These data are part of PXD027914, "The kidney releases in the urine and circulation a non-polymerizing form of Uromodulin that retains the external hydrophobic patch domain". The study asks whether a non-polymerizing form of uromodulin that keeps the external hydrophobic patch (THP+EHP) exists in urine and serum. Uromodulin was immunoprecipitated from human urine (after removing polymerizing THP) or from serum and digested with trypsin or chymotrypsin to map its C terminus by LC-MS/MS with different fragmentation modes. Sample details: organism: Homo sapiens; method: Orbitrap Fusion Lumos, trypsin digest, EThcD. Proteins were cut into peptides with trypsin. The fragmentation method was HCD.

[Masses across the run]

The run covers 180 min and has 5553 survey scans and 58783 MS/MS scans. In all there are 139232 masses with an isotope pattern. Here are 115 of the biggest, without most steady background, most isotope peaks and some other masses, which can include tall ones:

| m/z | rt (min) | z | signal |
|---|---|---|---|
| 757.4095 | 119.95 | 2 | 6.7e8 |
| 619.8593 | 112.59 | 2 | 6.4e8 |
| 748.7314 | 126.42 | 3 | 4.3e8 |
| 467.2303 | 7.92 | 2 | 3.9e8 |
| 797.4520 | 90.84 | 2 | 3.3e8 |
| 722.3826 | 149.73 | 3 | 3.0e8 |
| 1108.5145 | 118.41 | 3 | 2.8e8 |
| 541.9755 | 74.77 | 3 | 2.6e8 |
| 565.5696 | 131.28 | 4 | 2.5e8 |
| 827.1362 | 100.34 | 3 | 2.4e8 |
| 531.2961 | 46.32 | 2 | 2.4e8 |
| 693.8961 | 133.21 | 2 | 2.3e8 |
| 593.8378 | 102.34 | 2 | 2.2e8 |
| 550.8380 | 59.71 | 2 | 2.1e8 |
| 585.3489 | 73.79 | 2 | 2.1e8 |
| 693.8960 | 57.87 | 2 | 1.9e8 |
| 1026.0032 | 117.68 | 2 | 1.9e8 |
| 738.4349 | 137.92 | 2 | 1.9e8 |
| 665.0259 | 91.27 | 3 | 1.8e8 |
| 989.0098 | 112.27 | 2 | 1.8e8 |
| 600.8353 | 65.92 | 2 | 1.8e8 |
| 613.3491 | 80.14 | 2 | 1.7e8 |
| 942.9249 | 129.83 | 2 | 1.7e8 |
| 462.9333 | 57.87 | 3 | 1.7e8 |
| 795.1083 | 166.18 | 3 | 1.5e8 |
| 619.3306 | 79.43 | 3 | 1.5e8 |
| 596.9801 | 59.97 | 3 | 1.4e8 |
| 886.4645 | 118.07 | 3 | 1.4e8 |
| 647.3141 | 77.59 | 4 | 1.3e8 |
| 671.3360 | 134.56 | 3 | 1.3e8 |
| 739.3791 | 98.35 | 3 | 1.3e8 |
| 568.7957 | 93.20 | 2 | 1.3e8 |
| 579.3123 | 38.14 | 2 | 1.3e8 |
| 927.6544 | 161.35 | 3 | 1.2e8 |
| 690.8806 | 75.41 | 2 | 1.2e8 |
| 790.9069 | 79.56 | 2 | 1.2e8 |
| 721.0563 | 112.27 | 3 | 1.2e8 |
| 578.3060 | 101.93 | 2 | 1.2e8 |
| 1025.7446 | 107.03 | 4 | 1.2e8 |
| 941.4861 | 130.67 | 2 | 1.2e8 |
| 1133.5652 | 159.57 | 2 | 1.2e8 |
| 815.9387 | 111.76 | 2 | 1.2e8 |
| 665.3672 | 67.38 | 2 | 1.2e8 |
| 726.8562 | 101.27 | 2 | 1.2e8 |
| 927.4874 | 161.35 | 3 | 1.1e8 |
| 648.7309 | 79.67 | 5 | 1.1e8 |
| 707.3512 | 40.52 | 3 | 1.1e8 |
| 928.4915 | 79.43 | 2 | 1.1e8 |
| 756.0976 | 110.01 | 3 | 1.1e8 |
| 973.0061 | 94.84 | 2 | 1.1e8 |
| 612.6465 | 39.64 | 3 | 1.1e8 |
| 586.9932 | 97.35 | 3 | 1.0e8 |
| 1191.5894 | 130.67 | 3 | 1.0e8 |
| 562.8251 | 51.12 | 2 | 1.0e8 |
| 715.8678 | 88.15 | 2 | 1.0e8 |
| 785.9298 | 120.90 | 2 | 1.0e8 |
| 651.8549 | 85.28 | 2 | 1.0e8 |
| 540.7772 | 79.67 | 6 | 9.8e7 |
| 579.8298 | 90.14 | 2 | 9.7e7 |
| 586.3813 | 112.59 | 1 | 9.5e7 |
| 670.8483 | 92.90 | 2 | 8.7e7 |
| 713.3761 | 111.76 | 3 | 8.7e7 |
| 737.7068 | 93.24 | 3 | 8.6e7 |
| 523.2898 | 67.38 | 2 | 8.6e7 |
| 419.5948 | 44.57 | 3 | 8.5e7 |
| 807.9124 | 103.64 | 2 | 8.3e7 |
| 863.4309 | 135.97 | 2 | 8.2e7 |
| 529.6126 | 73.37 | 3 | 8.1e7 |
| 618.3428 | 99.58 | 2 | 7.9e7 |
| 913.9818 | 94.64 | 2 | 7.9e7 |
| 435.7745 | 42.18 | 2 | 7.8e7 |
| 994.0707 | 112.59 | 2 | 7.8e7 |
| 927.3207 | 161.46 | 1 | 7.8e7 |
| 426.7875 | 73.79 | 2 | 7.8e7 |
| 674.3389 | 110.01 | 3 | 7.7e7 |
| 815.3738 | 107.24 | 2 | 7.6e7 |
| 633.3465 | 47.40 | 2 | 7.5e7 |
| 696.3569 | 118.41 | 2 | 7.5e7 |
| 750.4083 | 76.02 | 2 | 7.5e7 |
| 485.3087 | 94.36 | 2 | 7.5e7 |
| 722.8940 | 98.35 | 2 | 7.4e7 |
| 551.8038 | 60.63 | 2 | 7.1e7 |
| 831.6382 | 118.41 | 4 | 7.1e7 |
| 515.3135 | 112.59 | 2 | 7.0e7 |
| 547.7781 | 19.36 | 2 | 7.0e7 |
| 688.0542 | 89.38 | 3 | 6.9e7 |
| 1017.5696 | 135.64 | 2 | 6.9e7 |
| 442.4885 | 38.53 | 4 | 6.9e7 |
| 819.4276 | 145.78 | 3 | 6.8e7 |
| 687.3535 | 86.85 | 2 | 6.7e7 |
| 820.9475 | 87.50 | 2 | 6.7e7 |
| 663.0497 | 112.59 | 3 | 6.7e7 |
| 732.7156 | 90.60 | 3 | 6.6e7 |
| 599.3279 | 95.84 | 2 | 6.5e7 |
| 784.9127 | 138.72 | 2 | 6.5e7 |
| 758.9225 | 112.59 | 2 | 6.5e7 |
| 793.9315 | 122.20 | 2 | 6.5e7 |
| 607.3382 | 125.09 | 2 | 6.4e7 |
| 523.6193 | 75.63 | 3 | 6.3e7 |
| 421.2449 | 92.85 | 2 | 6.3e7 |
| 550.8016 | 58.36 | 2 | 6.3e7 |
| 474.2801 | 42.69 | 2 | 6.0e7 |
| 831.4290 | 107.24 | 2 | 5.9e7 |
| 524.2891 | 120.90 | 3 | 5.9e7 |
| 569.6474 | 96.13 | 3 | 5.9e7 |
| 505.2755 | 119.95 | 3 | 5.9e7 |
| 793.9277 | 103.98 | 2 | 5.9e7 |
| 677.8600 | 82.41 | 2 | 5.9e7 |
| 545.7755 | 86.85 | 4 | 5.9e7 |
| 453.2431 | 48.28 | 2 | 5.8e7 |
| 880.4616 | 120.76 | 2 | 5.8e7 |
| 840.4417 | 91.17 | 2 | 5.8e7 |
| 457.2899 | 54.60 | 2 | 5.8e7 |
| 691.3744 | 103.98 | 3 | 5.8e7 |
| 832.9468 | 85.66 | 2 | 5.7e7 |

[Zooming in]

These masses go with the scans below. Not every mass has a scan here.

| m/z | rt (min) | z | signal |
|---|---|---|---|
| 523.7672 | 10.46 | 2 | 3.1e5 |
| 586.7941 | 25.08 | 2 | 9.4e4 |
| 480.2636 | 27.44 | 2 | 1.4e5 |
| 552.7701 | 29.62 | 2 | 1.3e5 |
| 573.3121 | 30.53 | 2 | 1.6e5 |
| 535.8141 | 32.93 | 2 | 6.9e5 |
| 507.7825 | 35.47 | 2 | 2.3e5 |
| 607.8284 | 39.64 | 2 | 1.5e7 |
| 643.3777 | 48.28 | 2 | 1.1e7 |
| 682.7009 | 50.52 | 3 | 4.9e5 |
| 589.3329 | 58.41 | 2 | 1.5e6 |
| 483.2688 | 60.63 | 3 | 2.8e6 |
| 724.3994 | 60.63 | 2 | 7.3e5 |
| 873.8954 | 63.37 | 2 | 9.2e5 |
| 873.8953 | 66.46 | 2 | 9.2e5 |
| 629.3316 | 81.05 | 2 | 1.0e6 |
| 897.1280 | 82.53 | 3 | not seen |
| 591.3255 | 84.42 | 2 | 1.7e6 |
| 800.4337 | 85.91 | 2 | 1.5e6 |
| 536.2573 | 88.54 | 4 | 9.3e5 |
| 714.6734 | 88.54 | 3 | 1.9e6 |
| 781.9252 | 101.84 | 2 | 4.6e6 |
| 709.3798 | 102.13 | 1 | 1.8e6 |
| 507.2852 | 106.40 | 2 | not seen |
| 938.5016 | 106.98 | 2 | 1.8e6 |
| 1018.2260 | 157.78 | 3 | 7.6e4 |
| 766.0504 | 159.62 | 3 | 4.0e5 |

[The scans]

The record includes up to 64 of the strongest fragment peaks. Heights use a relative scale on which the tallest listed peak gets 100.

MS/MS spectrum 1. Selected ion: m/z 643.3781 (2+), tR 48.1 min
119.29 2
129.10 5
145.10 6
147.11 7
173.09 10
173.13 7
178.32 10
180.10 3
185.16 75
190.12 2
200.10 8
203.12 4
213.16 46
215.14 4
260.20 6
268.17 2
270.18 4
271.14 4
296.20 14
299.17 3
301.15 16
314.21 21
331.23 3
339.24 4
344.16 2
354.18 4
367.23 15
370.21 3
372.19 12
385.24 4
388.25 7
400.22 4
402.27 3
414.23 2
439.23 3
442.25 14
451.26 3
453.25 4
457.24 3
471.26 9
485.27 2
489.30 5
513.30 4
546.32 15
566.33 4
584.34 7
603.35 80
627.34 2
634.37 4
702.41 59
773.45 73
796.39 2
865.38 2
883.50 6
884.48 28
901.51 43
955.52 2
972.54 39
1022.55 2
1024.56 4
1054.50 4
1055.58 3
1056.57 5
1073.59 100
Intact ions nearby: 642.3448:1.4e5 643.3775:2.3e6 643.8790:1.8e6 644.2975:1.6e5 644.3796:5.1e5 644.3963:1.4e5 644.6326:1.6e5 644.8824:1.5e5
Fragment assignments: {"129.10": "y1-H2O", "145.10": "int. TA-CO", "147.11": "y1", "173.09": "int. TA", "185.16": "a2", "200.10": "int. AQ", "213.16": "b2", "215.14": "int. IT", "260.20": "y2", "271.14": "int. AQA", "296.20": "b3-H2O", "299.17": "int. QAV", "301.15": "int. TAQ", "314.21": "b3", "331.23": "y3", "367.23": "b4-H2O", "370.21": "int. AQAV", "372.19": "int. TAQA", "385.24": "b4", "388.25": "y4", "414.23": "int. ITAQ", "442.25": "y10-H2O^2", "451.26": "y10^2", "489.30": "y5", "513.30": "b5", "546.32": "y6", "566.33": "b6-H2O", "584.34": "b6", "603.35": "y7", "634.37": "p-H2O^2", "702.41": "y8", "773.45": "y9", "883.50": "y10-H2O", "884.48": "y10-NH3", "901.51": "y10", "955.52": "b11", "972.54": "y11", "1055.58": "y12-H2O", "1056.57": "y12-NH3", "1073.59": "y12"}
Shortlist:
- VITAQAVGGTGALK (secure)

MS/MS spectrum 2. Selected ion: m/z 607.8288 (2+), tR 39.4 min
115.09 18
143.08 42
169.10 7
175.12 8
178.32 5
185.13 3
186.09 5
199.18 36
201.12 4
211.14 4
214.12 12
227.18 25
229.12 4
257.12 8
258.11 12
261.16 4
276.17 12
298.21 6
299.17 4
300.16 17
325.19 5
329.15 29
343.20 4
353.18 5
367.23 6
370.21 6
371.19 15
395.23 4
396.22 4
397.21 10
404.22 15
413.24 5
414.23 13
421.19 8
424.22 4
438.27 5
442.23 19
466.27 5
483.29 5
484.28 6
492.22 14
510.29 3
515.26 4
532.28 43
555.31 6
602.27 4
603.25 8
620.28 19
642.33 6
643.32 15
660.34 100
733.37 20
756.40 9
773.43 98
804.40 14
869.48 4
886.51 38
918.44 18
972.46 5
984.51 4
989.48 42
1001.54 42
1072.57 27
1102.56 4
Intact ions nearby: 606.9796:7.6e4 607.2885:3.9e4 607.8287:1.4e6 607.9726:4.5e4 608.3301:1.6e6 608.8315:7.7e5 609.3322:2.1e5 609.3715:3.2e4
Fragment assignments: {"115.09": "a2", "143.08": "b2", "175.12": "y1", "201.12": "int. DL-CO", "214.12": "b3", "229.12": "int. DL", "257.12": "int. QQ", "258.11": "int. AAD", "276.17": "y2", "300.16": "int. ADL", "329.15": "b4", "370.21": "int. LQQ", "371.19": "int. AADL", "404.22": "y3", "413.24": "int. ADLL", "414.23": "a5", "424.22": "b5-H2O", "442.23": "b5", "515.26": "y4-NH3", "532.28": "y4", "555.31": "b6", "642.33": "y5-H2O", "643.32": "y5-NH3", "660.34": "y5", "756.40": "y6-NH3", "773.43": "y6", "869.48": "y7-NH3", "886.51": "y7", "984.51": "y8-NH3", "1001.54": "y8", "1072.57": "y9"}
Shortlist:
- AAADLLQQQTR (secure)
Another precursor seems to contribute: LLANAIQAC(cam)NK (2+, m/z 608.33): b2 227.18, y2 261.16, b3 298.21, y3 421.19, b5 483.29, y4 492.22, y5 620.28, y6 733.37, y7 804.40, y8 918.44, y9 989.48, y10 1102.56

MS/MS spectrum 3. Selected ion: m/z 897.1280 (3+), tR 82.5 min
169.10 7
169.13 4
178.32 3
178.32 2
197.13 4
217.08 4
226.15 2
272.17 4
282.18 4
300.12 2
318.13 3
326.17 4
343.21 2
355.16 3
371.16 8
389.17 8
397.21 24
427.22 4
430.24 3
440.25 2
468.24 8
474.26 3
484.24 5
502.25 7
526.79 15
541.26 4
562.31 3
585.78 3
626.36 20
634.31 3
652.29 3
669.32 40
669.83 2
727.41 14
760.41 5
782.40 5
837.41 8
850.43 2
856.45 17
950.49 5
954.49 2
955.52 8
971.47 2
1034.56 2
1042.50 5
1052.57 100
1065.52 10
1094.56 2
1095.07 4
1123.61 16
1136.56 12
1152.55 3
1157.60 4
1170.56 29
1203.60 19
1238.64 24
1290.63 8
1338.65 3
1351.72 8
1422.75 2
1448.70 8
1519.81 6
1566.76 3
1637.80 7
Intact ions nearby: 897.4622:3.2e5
Fragment assignments: {"169.10": "int. PA", "169.13": "int. PV-CO", "197.13": "int. PV", "217.08": "b2", "226.15": "int. PK", "272.17": "y2", "282.18": "int. ALP", "300.12": "b3-H2O", "318.13": "b3", "326.17": "int. PVE", "343.21": "y3", "371.16": "b4-H2O", "389.17": "b4", "397.21": "int. PALD", "427.22": "int. PVET", "430.24": "y4", "468.24": "int. PALDA", "474.26": "a5", "484.24": "b5-H2O", "502.25": "b5", "526.79": "y10^2", "541.26": "int. PKDEA", "562.31": "y11^2", "585.78": "b11^2", "626.36": "y6", "634.31": "b12^2", "669.32": "int. PKDEAQ", "669.83": "b13^2", "760.41": "y15^2", "856.45": "y8", "955.52": "y9", "971.47": "b9", "1034.56": "y10-H2O", "1042.50": "b10", "1052.57": "y10", "1094.56": "y21^2", "1095.07": "y21^2+i", "1123.61": "y11", "1152.55": "b11-H2O", "1170.56": "b11", "1238.64": "y12", "1338.65": "b13", "1351.72": "y13", "1422.75": "y14", "1519.81": "y15", "1566.76": "b15", "1637.80": "b16"}
Shortlist:
- SETALPKDEAQPALDAPVETPVSAPR (secure)
Another precursor seems to contribute: AFQGTSPANADSLMASVK (2+, m/z 897.94): y8 850.43, y12 1203.60, y13 1290.63, y15 1448.70

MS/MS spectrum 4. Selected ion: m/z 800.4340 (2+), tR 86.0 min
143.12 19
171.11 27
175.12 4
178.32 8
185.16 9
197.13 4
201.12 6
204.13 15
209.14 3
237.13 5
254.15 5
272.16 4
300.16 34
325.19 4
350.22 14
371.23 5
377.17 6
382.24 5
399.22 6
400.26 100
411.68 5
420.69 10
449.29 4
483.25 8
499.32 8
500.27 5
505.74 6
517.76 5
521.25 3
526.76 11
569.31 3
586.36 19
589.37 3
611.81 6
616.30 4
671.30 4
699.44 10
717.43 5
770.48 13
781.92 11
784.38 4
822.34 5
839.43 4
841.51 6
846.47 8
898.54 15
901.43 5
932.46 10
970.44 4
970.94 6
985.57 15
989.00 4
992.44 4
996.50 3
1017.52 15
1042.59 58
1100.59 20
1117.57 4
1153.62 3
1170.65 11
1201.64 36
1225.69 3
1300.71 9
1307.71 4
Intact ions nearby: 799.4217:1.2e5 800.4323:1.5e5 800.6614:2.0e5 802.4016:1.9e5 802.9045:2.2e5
Fragment assignments: {"143.12": "a2", "171.11": "b2", "197.13": "int. VP", "201.12": "int. VT", "204.13": "y2", "254.15": "int. PVG", "272.16": "a3", "300.16": "b3", "371.23": "a4", "382.24": "y4-H2O", "399.22": "b4", "400.26": "y4", "499.32": "y5", "500.27": "b5", "586.36": "y6", "699.44": "y7", "770.48": "y8", "841.51": "y9", "898.54": "y10", "901.43": "b10", "985.57": "y11", "996.50": "b11-H2O", "1100.59": "y12", "1201.64": "y13", "1300.71": "y14"}
Shortlist:
- GLEVTDSGAAISVPVGK (secure)
Another precursor seems to contribute: VIHVYTHDSIGLGEDGPTHQPVEQLTSLR (4+, m/z 800.41): y1 175.12, b3 350.22, b4 449.29, y5 589.37, y6 717.43, y7 846.47, y9 1042.59, y10 1170.65, y11 1307.71

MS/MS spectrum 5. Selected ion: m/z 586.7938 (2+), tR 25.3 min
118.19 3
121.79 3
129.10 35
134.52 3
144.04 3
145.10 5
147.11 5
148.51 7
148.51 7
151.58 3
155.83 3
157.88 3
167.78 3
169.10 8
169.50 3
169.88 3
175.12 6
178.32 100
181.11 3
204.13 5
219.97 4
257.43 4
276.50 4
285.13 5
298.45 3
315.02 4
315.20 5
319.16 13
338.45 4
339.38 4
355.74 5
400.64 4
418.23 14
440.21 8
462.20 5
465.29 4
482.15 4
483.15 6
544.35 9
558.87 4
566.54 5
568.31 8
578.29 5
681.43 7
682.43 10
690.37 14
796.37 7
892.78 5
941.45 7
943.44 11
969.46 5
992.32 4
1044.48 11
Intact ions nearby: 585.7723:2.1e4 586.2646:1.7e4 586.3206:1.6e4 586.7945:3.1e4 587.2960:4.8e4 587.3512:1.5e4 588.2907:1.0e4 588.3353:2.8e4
Fragment assignments: {"204.13": "y2", "578.29": "y5", "796.37": "y7", "941.45": "a8", "943.44": "y8", "969.46": "b8", "1044.48": "y9"}
Shortlist:
- KTFMSTC(cam)LKG (probable)

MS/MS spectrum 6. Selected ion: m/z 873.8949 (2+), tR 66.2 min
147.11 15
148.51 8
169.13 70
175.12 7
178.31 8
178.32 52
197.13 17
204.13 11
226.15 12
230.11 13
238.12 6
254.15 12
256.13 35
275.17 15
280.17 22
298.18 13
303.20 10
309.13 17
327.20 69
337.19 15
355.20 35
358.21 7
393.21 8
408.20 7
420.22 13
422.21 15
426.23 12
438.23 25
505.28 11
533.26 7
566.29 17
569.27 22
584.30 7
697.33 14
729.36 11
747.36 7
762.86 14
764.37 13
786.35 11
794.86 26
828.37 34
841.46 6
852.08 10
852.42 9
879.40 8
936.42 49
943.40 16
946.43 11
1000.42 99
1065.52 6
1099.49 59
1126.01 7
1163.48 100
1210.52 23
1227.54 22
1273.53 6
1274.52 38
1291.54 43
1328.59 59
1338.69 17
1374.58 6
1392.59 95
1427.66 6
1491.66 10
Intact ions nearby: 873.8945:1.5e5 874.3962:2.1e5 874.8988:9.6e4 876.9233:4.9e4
Fragment assignments: {"147.11": "y1", "169.13": "int. PV-CO", "197.13": "int. PV", "230.11": "int. TQ", "238.12": "b3-H2O", "254.15": "int. GPV", "256.13": "b3", "275.17": "y3", "280.17": "int. PVT-H2O", "298.18": "int. PVT", "327.20": "a4", "337.19": "b4-H2O", "355.20": "b4", "358.21": "y4-CH4SO", "422.21": "y4", "426.23": "int. PVTQ", "438.23": "b5-H2O", "505.28": "y5-CH4SO", "566.29": "b6-H2O", "569.27": "y5", "584.30": "b6", "697.33": "y6", "729.36": "b7-H2O", "747.36": "b7", "762.86": "y14-CH4SO^2", "764.37": "y7-CH4SO", "794.86": "y14^2", "828.37": "y7", "879.40": "y8-CH4SO", "936.42": "y9-CH4SO", "943.40": "y8", "1000.42": "y9", "1099.49": "y10-CH4SO", "1163.48": "y10", "1227.54": "y11-CH4SO", "1273.53": "y11-H2O", "1274.52": "y11-NH3", "1291.54": "y11", "1328.59": "y12-CH4SO", "1374.58": "y12-H2O", "1392.59": "y12", "1427.66": "y13-CH4SO", "1491.66": "y13"}
Shortlist:
- TGPVTQYGDMQFM(ox)GAK (secure)

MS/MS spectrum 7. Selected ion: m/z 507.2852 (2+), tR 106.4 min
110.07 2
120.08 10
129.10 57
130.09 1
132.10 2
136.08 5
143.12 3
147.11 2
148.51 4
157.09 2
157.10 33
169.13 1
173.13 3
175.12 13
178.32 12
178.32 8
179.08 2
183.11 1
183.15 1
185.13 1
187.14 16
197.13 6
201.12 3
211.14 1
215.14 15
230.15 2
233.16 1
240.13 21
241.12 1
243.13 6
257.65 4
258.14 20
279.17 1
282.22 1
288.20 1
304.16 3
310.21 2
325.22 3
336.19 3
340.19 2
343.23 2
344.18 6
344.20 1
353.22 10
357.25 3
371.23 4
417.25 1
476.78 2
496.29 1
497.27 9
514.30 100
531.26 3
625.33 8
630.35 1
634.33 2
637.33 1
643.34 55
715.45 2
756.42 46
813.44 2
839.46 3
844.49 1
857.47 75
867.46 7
Fragment assignments: {"129.10": "a1", "157.10": "b1", "175.12": "y1", "183.15": "int. PL-CO", "187.14": "int. TL-CO", "197.13": "int. TL-H2O", "211.14": "int. PL", "215.14": "int. TL", "230.15": "a2", "240.13": "b2-H2O", "243.13": "int. LE", "257.65": "y4^2", "258.14": "b2", "304.16": "y2", "340.19": "int. LEP", "343.23": "a3", "344.18": "int. TLE", "353.22": "b3-H2O", "371.23": "b3", "417.25": "y3", "496.29": "y4-H2O", "497.27": "y4-NH3", "514.30": "y4", "625.33": "y5-H2O", "643.34": "y5", "756.42": "y6", "857.47": "y7"}
Shortlist:
- (carb)-ITLEPLER (probable)

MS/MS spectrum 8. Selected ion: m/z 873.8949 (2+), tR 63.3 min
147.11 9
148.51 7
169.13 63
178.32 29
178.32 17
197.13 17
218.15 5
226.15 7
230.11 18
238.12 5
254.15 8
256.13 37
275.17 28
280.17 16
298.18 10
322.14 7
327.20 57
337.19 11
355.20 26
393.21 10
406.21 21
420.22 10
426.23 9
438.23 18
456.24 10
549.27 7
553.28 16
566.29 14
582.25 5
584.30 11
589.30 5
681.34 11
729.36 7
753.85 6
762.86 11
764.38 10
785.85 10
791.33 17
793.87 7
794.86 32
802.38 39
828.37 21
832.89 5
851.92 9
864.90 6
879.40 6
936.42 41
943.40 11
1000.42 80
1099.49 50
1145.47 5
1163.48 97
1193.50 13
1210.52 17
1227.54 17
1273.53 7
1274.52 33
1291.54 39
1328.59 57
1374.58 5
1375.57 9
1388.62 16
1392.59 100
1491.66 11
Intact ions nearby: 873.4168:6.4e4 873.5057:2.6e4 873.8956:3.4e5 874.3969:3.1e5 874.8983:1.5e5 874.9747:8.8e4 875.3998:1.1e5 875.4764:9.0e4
The same precursor as scan 6, but 3 min earlier. A modification may sit on another residue here, which would move the fragments between the two sites. Recurring here: that scan's y7, y8, y9, y10, y11, y12, y13 and y14^2.
Fragment assignments: {"147.11": "y1", "169.13": "int. PV-CO", "197.13": "int. PV", "218.15": "y2", "230.11": "int. TQ", "238.12": "b3-H2O", "254.15": "int. GPV", "256.13": "b3", "275.17": "y3", "280.17": "int. PVT-H2O", "298.18": "int. PVT", "327.20": "a4", "337.19": "b4-H2O", "355.20": "b4", "406.21": "y4", "426.23": "int. PVTQ", "438.23": "b5-H2O", "456.24": "b5", "553.28": "y5", "566.29": "b6-H2O", "582.25": "y10^2", "584.30": "b6", "589.30": "int. PVTQY", "681.34": "y6", "729.36": "b7-H2O", "762.86": "y14-CH4SO^2", "764.38": "y7-CH4SO", "785.85": "y14-H2O^2", "794.86": "y14^2", "828.37": "y7", "864.90": "p-H2O^2", "879.40": "y8-CH4SO", "936.42": "y9-CH4SO", "943.40": "y8", "1000.42": "y9", "1099.49": "y10-CH4SO", "1145.47": "y10-H2O", "1163.48": "y10", "1227.54": "y11-CH4SO", "1273.53": "y11-H2O", "1274.52": "y11-NH3", "1291.54": "y11", "1328.59": "y12-CH4SO", "1374.58": "y12-H2O", "1375.57": "y12-NH3", "1392.59": "y12", "1491.66": "y13"}
Shortlist:
- TGPVTQYGDM(ox)QFMGAK (secure)

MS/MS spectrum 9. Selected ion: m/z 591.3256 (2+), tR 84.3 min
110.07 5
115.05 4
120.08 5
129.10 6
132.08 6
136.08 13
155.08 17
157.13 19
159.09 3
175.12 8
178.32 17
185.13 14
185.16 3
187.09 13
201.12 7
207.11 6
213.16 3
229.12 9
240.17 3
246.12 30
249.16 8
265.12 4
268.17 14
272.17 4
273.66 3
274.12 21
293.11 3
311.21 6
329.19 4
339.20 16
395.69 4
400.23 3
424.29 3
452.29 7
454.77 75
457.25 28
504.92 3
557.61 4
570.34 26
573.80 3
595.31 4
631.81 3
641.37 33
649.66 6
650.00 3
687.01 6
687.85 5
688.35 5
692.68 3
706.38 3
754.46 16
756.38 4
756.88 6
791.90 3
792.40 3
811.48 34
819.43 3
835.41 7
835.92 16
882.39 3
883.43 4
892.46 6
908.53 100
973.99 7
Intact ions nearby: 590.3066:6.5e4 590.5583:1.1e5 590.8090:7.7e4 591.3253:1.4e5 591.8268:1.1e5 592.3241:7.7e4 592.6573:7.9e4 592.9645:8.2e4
Fragment assignments: {"155.08": "int. PG", "157.13": "int. LA-CO", "159.09": "Imm-W", "175.12": "y1", "185.13": "int. LA", "246.12": "a2", "268.17": "int. PGL", "272.17": "y2", "274.12": "b2", "329.19": "y3", "339.20": "int. PGLA", "400.23": "y4", "452.29": "int. PGLAL", "454.77": "y10^2", "457.25": "y5", "570.34": "y6", "641.37": "y7", "754.46": "y8", "811.48": "y9", "892.46": "b10-H2O", "908.53": "y10"}
Shortlist:
- SWPGLALGAGPR (uncertain)
- SWPGLAIGAGPR (uncertain)
The sequence fits with Ile and with Leu.

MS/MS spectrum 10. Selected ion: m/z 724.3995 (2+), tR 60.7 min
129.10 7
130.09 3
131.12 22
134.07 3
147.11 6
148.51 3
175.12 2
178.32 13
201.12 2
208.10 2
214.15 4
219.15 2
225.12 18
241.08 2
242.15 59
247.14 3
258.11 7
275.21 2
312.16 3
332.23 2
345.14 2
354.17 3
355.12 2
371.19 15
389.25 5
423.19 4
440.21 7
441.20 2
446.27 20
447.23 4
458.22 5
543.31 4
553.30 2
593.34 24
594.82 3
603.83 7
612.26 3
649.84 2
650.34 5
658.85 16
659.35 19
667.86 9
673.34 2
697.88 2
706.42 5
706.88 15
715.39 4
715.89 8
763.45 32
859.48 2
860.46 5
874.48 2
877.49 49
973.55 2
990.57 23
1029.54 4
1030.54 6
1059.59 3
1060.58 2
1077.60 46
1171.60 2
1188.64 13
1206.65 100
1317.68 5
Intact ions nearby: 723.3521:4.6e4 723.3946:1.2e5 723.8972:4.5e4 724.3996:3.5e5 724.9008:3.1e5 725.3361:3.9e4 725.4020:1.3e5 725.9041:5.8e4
Fragment assignments: {"129.10": "y1-H2O", "130.09": "y1-NH3", "147.11": "y1", "201.12": "int. SL", "214.15": "a2", "225.12": "b2-NH3", "242.15": "b2", "258.11": "int. QE", "275.21": "y2", "332.23": "y3", "345.14": "int. QES", "354.17": "b3-NH3", "371.19": "b3", "389.25": "y4", "440.21": "b4-H2O", "441.20": "b4-NH3", "446.27": "y5", "458.22": "b4", "553.30": "b5-H2O", "593.34": "y6", "594.82": "y12-H2O^2", "603.83": "y12^2", "658.85": "y13-H2O^2", "659.35": "y13-NH3^2", "667.86": "y13^2", "706.42": "y7", "715.39": "p-H2O^2", "715.89": "p-NH3^2", "763.45": "y8", "860.46": "y9-NH3", "877.49": "y9", "973.55": "y10-NH3", "990.57": "y10", "1059.59": "y11-H2O", "1060.58": "y11-NH3", "1077.60": "y11", "1188.64": "y12-H2O", "1206.65": "y12", "1317.68": "y13-NH3"}
Shortlist:
- LQESLNGLFGGGKK (secure)

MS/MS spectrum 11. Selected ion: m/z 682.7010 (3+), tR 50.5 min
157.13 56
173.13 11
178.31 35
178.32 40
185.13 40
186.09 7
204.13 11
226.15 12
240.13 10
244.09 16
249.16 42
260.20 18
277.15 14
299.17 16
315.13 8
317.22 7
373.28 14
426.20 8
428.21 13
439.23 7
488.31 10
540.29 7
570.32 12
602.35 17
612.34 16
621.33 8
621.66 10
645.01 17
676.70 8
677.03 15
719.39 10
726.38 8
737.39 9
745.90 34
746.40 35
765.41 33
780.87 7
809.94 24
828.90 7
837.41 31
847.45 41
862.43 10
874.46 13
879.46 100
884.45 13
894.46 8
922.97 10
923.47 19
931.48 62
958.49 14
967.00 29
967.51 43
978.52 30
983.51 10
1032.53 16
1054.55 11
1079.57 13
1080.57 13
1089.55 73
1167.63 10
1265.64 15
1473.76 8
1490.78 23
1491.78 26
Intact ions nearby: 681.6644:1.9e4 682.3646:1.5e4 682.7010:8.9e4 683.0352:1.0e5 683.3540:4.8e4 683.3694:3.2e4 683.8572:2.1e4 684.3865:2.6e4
Fragment assignments: {"157.13": "a2", "185.13": "b2", "186.09": "int. AN", "226.15": "int. KP", "244.09": "int. NE", "260.20": "y2", "299.17": "b3", "315.13": "int. ANE", "373.28": "y3", "428.21": "b4", "488.31": "y4", "540.29": "y9^2", "602.35": "y5", "612.34": "int. PKGETV", "621.33": "y16^3", "621.66": "y16^3+i", "645.01": "y17^3", "676.70": "p-H2O^3", "677.03": "p-NH3^3", "745.90": "y13^2", "746.40": "y13^2+i", "765.41": "y6", "809.94": "y14^2", "828.90": "b15-NH3^2", "837.41": "b15^2", "862.43": "y7-NH3", "874.46": "y15^2", "879.46": "y7", "922.97": "y16-NH3^2", "923.47": "y16-NH3^2+i", "931.48": "y16^2", "958.49": "y17-NH3^2", "967.00": "y17^2", "967.51": "y17^2+i", "978.52": "y8", "1079.57": "y9", "1080.57": "y9+i", "1167.63": "b11", "1265.64": "y11", "1473.76": "y13-NH3", "1490.78": "y13", "1491.78": "y13+i"}
Shortlist:
- LANEKPKGETVNYNDLLK (secure)

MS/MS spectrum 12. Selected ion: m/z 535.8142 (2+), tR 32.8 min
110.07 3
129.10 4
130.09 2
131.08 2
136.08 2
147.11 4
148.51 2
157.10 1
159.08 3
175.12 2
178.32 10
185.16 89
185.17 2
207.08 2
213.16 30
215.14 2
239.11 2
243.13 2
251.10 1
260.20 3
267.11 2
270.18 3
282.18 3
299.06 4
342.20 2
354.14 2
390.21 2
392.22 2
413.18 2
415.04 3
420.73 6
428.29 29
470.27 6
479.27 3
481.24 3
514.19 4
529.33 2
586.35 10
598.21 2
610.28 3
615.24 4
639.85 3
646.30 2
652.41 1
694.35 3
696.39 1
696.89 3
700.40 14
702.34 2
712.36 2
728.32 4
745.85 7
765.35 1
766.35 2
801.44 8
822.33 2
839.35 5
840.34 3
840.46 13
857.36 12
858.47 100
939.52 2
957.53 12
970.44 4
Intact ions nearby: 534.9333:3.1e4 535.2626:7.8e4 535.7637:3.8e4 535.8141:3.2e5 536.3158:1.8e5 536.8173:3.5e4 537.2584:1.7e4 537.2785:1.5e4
Fragment assignments: {"129.10": "y1-H2O", "130.09": "y1-NH3", "131.08": "int. GT-CO", "147.11": "y1", "157.10": "int. VG", "159.08": "int. GT", "185.16": "a2", "213.16": "b2", "260.20": "y2", "270.18": "b3", "282.18": "int. PAL", "392.22": "y8-H2O^2", "420.73": "y9-H2O^2", "428.29": "y4", "470.27": "y10-H2O^2", "479.27": "y10^2", "529.33": "y5", "586.35": "y6", "700.40": "y7", "801.44": "y8", "840.46": "y9-H2O", "858.47": "y9", "939.52": "y10-H2O", "957.53": "y10"}
Shortlist:
- IVGTNGTPALK (secure)
Another precursor seems to contribute: VLELTHEND (2+, m/z 535.26): b3 342.20, y4 514.19, y5 615.24, y6 728.32, y7 857.36, y8 970.44

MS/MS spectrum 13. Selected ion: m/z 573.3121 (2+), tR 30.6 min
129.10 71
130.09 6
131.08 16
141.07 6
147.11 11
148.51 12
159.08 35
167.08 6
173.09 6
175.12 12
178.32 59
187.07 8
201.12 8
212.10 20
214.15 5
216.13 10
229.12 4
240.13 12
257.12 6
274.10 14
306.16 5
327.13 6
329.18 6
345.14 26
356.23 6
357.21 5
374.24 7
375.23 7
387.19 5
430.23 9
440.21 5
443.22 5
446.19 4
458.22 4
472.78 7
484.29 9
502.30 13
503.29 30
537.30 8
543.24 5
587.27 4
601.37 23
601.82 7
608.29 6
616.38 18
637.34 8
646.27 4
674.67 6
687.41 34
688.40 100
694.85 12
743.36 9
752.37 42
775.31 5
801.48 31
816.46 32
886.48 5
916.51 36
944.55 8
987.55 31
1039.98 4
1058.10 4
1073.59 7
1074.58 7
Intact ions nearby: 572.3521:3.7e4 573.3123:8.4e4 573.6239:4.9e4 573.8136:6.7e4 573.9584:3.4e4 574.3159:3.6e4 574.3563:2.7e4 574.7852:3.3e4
Fragment assignments: {"129.10": "y1-H2O", "130.09": "y1-NH3", "131.08": "a2", "141.07": "b2-H2O", "147.11": "y1", "159.08": "b2", "187.07": "int. AD", "201.12": "int. IS", "212.10": "b3-H2O", "229.12": "int. DI", "257.12": "int. QQ", "274.10": "int. SAD", "327.13": "b4-H2O", "345.14": "b4", "356.23": "y3-H2O", "357.21": "y3-NH3", "374.24": "y3", "387.19": "int. SADI", "430.23": "a5", "440.21": "b5-H2O", "443.22": "int. SVQQ", "458.22": "b5", "484.29": "y4-H2O", "502.30": "y4", "601.37": "y5", "688.40": "y6", "801.48": "y7", "916.51": "y8", "987.55": "y9", "1074.58": "y10"}
Shortlist:
- ASADISVQQVK (secure)

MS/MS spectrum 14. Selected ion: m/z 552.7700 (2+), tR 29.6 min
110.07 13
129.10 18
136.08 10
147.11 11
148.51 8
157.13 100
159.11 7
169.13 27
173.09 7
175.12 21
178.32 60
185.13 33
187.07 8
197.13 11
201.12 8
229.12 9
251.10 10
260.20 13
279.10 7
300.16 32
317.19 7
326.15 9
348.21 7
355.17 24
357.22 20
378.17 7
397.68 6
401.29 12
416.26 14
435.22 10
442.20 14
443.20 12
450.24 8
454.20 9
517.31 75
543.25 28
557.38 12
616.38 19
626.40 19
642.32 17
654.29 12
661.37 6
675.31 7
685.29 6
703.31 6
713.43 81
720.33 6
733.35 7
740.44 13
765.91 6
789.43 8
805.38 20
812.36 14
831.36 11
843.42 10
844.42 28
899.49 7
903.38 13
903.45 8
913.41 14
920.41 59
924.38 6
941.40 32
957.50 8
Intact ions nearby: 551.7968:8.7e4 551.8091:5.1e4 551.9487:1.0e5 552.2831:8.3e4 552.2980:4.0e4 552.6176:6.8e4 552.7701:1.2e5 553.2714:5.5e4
Fragment assignments: {"110.07": "Imm-H", "136.08": "Imm-Y", "157.13": "a2", "185.13": "b2", "300.16": "b3", "326.15": "int. TSH", "355.17": "y3", "378.17": "int. DYV", "442.20": "y4", "454.20": "int. TSHQ", "543.25": "y5", "642.32": "y6", "805.38": "y7", "903.38": "y8-NH3", "920.41": "y8"}
Shortlist:
- AIDYVTSHQA (secure)

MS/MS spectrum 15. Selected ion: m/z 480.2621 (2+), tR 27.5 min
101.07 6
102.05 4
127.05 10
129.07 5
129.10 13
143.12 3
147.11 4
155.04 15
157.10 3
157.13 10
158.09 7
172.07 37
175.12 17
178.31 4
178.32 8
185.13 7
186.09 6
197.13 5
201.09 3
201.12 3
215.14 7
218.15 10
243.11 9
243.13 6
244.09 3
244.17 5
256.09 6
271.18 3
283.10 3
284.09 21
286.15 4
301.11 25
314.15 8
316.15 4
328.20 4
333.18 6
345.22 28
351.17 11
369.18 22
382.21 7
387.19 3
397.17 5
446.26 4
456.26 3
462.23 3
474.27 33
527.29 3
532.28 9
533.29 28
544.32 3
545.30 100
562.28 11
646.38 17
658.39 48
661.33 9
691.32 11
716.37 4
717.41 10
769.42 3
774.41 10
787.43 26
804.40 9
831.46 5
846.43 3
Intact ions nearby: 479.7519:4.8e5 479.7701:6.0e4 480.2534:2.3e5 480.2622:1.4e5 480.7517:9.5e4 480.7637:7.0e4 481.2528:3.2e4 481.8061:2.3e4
Fragment assignments: {"101.07": "a2", "129.07": "b2", "129.10": "y1-H2O", "147.11": "y1", "201.12": "y2-NH3", "218.15": "y2", "243.11": "b3", "286.15": "a4", "314.15": "b4", "316.15": "y3-NH3", "333.18": "y3", "446.26": "y4", "533.29": "y5", "646.38": "y6", "717.41": "y7", "831.46": "y8"}
Shortlist:
- GANAISLDAK (secure)
Another precursor seems to contribute: GNELAEGIR (2+, m/z 479.75): b2 172.07, y1 175.12, b3 301.11, y3 345.22, y4 474.27, y5 545.30, y6 658.39, y7 787.43

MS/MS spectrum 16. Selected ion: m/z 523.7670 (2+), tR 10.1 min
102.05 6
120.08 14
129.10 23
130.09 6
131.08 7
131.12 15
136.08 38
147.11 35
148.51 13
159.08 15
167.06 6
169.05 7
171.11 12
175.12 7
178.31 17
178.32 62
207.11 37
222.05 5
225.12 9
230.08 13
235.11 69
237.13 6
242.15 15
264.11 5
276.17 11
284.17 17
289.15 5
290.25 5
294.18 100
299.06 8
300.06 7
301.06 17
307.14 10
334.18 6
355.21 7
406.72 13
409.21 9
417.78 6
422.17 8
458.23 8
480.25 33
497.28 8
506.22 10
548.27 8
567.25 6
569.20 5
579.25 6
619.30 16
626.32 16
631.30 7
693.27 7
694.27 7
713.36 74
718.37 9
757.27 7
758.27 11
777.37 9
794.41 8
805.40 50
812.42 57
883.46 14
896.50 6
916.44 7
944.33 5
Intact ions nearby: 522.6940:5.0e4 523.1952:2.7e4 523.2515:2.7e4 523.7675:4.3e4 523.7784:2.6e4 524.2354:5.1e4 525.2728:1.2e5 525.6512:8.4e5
Fragment assignments: {"102.05": "Imm-E", "129.10": "y1-H2O", "130.09": "y1-NH3", "136.08": "Imm-Y", "147.11": "y1", "207.11": "a2", "235.11": "b2", "284.17": "y2", "355.21": "y3", "406.72": "y7^2", "794.41": "y7-H2O", "812.42": "y7", "883.46": "y8"}
Shortlist:
- YATEQVAHK (favoured)

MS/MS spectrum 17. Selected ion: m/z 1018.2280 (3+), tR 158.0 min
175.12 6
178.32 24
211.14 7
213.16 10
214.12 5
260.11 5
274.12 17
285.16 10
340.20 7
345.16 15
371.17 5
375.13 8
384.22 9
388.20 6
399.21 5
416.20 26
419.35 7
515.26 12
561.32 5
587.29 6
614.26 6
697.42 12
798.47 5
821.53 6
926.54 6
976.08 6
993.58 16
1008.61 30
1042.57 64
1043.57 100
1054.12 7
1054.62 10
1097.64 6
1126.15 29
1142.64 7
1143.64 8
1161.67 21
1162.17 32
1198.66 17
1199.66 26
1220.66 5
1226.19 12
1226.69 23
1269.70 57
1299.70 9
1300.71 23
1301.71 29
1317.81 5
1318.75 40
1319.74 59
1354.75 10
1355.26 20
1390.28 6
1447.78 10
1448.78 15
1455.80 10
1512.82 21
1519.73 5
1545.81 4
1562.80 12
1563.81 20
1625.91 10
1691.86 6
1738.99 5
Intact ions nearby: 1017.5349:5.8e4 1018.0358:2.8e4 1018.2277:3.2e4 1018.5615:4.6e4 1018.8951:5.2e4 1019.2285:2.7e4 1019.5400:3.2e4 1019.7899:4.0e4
Fragment assignments: {"175.12": "y1", "274.12": "b3", "345.16": "b4", "388.20": "a5", "416.20": "b5", "515.26": "b6", "821.53": "y7", "926.54": "y17^2", "976.08": "y18^2", "993.58": "y9", "1054.12": "y20^2", "1054.62": "y20^2+i", "1097.64": "y21^2", "1126.15": "y22^2", "1161.67": "y23^2", "1162.17": "y23^2+i", "1226.19": "y24^2", "1226.69": "y24^2+i", "1269.70": "y25^2", "1301.71": "y12-NH3", "1318.75": "y12", "1319.74": "y12+i", "1354.75": "y27^2", "1355.26": "y27^2+i", "1390.28": "y28^2", "1455.80": "y13", "1512.82": "y14", "1625.91": "y15", "1738.99": "y16"}
Shortlist:
- AAMAAVSEAGSGVVLLLGHPLDGDVLLAHIR (secure)
Another precursor seems to contribute: VLMQDFTGVPAVVDLAAMR (2+, m/z 1017.03): b2 213.16, y5 561.32, b5 587.29, y10 1042.57, y12 1198.66, y13 1299.70

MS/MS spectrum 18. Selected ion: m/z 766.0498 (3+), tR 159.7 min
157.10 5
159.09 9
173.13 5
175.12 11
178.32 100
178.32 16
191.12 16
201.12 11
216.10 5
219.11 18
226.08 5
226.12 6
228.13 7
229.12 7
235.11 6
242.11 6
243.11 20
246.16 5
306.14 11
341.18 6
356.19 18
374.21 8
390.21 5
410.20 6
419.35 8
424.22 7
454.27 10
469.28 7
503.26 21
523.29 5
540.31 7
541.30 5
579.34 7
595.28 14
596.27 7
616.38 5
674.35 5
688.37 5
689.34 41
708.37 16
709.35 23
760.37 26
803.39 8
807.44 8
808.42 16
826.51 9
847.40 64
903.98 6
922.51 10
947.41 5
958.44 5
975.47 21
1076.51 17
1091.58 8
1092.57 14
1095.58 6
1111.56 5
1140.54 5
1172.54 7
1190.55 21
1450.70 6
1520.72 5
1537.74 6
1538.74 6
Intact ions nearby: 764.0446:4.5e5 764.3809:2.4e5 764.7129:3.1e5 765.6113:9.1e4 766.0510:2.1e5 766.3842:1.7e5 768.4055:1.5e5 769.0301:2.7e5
Fragment assignments: {"159.09": "Imm-W", "173.13": "int. LS-CO", "175.12": "y1", "191.12": "a2", "201.12": "int. LS", "216.10": "int. NT", "219.11": "b2", "228.13": "int. LN", "235.11": "int. FS", "242.11": "int. SPG", "246.16": "y2", "306.14": "b3", "341.18": "int. PGSV", "374.21": "y3", "454.27": "int. PGSVL", "503.26": "y4", "541.30": "int. PGSVLS", "689.34": "y5", "760.37": "y6", "847.40": "y7", "958.44": "y8-NH3", "975.47": "y8", "1076.51": "y9", "1172.54": "y10-H2O", "1190.55": "y10", "1450.70": "y12", "1520.72": "y13-NH3", "1537.74": "y13", "1538.74": "y13+i"}
Shortlist:
- AFSPGSVLSFLNTQSAWEQAR (secure)

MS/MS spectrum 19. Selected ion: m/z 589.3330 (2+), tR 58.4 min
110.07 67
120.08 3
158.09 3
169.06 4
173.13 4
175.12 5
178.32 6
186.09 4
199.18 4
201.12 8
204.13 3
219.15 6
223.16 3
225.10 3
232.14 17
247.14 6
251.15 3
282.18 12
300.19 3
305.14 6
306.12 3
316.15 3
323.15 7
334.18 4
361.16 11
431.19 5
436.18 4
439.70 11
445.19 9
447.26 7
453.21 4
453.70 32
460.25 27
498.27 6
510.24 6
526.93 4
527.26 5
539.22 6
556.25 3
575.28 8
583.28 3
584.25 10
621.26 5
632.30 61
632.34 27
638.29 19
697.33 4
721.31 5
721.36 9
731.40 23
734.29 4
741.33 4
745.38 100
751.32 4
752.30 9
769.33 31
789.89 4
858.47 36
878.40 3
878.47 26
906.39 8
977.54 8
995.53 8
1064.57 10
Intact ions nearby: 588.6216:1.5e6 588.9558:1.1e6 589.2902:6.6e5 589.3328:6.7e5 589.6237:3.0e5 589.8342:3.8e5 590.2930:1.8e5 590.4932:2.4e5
Fragment assignments: {"120.08": "Imm-F", "173.13": "a2", "201.12": "b2", "204.13": "y2", "282.18": "b3-H2O", "300.19": "b3", "447.26": "b4", "632.34": "y7", "731.40": "b7", "878.47": "y9", "977.54": "y10", "1064.57": "y11"}
Shortlist:
- ISVFVGQSGVGK (secure)

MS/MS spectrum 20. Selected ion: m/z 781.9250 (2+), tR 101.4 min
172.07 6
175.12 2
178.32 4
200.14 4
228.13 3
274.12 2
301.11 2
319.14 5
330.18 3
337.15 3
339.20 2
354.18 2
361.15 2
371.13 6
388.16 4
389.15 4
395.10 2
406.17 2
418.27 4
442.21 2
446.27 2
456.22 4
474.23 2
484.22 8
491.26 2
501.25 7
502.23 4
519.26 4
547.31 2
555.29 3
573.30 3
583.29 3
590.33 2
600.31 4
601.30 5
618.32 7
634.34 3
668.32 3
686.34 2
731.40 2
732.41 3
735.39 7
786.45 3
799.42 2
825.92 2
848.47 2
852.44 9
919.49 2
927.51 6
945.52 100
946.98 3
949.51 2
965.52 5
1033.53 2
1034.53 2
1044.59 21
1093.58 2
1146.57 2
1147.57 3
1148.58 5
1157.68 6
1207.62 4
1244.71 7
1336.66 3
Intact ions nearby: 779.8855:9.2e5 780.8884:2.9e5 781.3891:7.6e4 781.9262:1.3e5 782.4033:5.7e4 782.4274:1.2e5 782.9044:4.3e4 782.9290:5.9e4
Fragment assignments: {"172.07": "b2", "319.14": "b3", "388.16": "b4-H2O", "389.15": "b4-NH3", "406.17": "b4", "418.27": "y4", "491.26": "a5", "501.25": "b5-H2O", "502.23": "b5-NH3", "519.26": "b5", "547.31": "y5", "590.33": "a6", "600.31": "b6-H2O", "601.30": "b6-NH3", "618.32": "b6", "634.34": "y6", "735.39": "y7", "848.47": "y8", "927.51": "y9-H2O", "945.52": "y9", "1044.59": "y10", "1157.68": "y11", "1244.71": "y12"}
Shortlist:
- GNFSLVPITSEGTLK (secure)

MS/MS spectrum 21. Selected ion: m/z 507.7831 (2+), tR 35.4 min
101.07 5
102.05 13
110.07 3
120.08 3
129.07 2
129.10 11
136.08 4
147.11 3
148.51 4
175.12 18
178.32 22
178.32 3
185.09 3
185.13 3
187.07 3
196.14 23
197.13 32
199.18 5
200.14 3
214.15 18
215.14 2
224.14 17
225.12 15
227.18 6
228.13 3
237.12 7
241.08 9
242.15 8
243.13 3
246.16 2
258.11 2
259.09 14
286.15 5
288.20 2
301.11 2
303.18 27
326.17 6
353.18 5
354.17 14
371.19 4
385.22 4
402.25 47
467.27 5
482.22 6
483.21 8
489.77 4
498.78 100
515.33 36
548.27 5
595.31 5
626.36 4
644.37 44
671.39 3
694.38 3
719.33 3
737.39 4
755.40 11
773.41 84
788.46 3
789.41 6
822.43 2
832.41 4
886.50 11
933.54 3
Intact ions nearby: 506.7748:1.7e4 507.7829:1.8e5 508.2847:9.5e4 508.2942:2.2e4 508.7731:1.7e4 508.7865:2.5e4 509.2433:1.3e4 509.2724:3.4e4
Fragment assignments: {"101.07": "a1", "102.05": "Imm-E", "175.12": "y1", "200.14": "int. VQ-CO", "214.15": "a2", "215.14": "int. LE-CO", "224.14": "b2-H2O", "225.12": "b2-NH3", "228.13": "int. VQ", "241.08": "int. EE-H2O", "242.15": "b2", "243.13": "int. LE", "259.09": "int. EE", "286.15": "y2-NH3", "303.18": "y2", "353.18": "b3-H2O", "354.17": "b3-NH3", "371.19": "b3", "385.22": "y3-NH3", "402.25": "y3", "482.22": "b4-H2O", "483.21": "b4-NH3", "498.78": "p-H2O^2", "515.33": "y4", "595.31": "b5-H2O", "626.36": "y5-H2O", "644.37": "y5", "694.38": "b6-H2O", "755.40": "y6-H2O", "773.41": "y6", "822.43": "b7-H2O", "886.50": "y7"}
Shortlist:
- QLEEIVQR (secure)

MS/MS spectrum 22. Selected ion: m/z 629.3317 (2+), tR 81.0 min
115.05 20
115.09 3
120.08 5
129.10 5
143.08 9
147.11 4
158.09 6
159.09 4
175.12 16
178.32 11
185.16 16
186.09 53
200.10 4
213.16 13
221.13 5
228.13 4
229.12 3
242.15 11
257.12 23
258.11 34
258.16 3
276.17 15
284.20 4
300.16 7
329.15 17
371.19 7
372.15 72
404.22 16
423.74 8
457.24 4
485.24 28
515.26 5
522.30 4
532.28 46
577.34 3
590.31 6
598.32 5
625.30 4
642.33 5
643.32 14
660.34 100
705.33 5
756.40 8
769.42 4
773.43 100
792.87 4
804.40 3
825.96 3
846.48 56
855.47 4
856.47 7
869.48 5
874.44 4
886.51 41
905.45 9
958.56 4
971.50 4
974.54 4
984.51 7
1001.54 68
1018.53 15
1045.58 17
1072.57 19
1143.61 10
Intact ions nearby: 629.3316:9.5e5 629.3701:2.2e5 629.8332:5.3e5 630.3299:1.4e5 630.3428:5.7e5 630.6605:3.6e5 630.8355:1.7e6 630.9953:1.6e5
Relative to scan 2, this peptide measures about 43.01 Da heavier. The peaks in common include that scan's y2, y3, y4, y5, y6, y7, y8 and y9. Shifted by that mass: scan 2's b2 to 186.09, b3 to 257.12, b4 to 372.15, b5 to 485.24, b6 to 598.32.
Fragment assignments: {"115.05": "b1", "115.09": "int. AA-CO", "143.08": "int. AA", "158.09": "a2", "175.12": "y1", "186.09": "b2", "229.12": "int. DL", "242.15": "int. LQ", "257.12": "b3", "258.11": "int. AAD", "276.17": "y2", "300.16": "int. ADL", "371.19": "int. AADL", "372.15": "b4", "404.22": "y3", "457.24": "a5", "485.24": "b5", "515.26": "y4-NH3", "532.28": "y4", "598.32": "b6", "642.33": "y5-H2O", "643.32": "y5-NH3", "660.34": "y5", "756.40": "y6-NH3", "773.43": "y6", "869.48": "y7-NH3", "886.51": "y7", "984.51": "y8-NH3", "1001.54": "y8", "1072.57": "y9", "1143.61": "y10"}
Shortlist:
- (carb)-AAADLLQQQTR (probable)

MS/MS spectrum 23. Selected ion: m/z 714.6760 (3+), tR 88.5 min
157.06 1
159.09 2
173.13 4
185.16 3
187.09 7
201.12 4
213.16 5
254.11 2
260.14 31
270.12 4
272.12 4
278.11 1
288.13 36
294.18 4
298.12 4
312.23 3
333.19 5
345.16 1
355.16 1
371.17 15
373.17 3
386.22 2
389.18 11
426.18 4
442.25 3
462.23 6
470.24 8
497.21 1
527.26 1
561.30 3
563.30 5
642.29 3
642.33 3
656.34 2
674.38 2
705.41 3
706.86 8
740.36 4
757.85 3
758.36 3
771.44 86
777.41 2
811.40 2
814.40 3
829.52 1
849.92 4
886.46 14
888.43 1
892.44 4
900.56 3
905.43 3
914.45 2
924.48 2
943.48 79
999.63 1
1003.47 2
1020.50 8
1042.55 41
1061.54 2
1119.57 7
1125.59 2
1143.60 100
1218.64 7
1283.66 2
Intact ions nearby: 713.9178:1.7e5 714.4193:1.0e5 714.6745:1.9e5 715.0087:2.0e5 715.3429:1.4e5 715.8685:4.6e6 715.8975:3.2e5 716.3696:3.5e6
Fragment assignments: {"159.09": "Imm-W", "288.13": "a2", "294.18": "y2", "298.12": "b2-H2O", "426.18": "b3-H2O", "497.21": "b4-H2O", "740.36": "y6", "757.85": "y13^2", "758.36": "y13^2+i", "811.40": "y7", "814.40": "y14^2", "849.92": "y15^2", "905.43": "y16-NH3^2", "924.48": "y8", "1061.54": "y9"}
Shortlist:
- EWQALSNDHHLAPFSDFK (probable)

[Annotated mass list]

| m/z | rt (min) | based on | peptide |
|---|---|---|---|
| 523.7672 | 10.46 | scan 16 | YATEQVAHK (uncertain) |
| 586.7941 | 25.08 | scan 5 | KTFMSTC(cam)LKG |
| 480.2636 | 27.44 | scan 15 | GANAISLDAK |
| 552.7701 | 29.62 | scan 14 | AIDYVTSHQA |
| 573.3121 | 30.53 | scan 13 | ASADISVQQVK |
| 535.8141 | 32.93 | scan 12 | IVGTNGTPALK |
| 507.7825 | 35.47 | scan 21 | QLEEIVQR |
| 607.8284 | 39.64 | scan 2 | AAADLLQQQTR |
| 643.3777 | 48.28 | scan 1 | VITAQAVGGTGALK |
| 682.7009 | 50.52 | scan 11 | LANEKPKGETVNYNDLLK |
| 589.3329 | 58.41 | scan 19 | ISVFVGQSGVGK |
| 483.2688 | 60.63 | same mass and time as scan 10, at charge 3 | LQESLNGLFGGGKK |
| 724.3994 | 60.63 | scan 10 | LQESLNGLFGGGKK |
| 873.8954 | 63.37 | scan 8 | TGPVTQYGDM(ox)QFMGAK |
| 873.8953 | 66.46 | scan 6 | TGPVTQYGDMQFM(ox)GAK |
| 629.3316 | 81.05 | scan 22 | (carb)-AAADLLQQQTR |
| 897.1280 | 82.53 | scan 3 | SETALPKDEAQPALDAPVETPVSAPR |
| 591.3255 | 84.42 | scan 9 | SWPGLALGAGPR (I or L uncertain) |
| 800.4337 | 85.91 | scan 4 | GLEVTDSGAAISVPVGK |
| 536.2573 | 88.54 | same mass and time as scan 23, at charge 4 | EWQALSNDHHLAPFSDFK |
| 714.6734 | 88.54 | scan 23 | EWQALSNDHHLAPFSDFK |
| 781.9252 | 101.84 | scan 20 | GNFSLVPITSEGTLK |
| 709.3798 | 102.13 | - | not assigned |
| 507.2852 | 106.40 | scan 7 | (carb)-ITLEPLER |
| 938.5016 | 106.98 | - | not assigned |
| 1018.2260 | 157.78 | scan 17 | AAMAAVSEAGSGVVLLLGHPLDGDVLLAHIR |
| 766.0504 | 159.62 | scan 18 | AFSPGSVLSFLNTQSAWEQAR |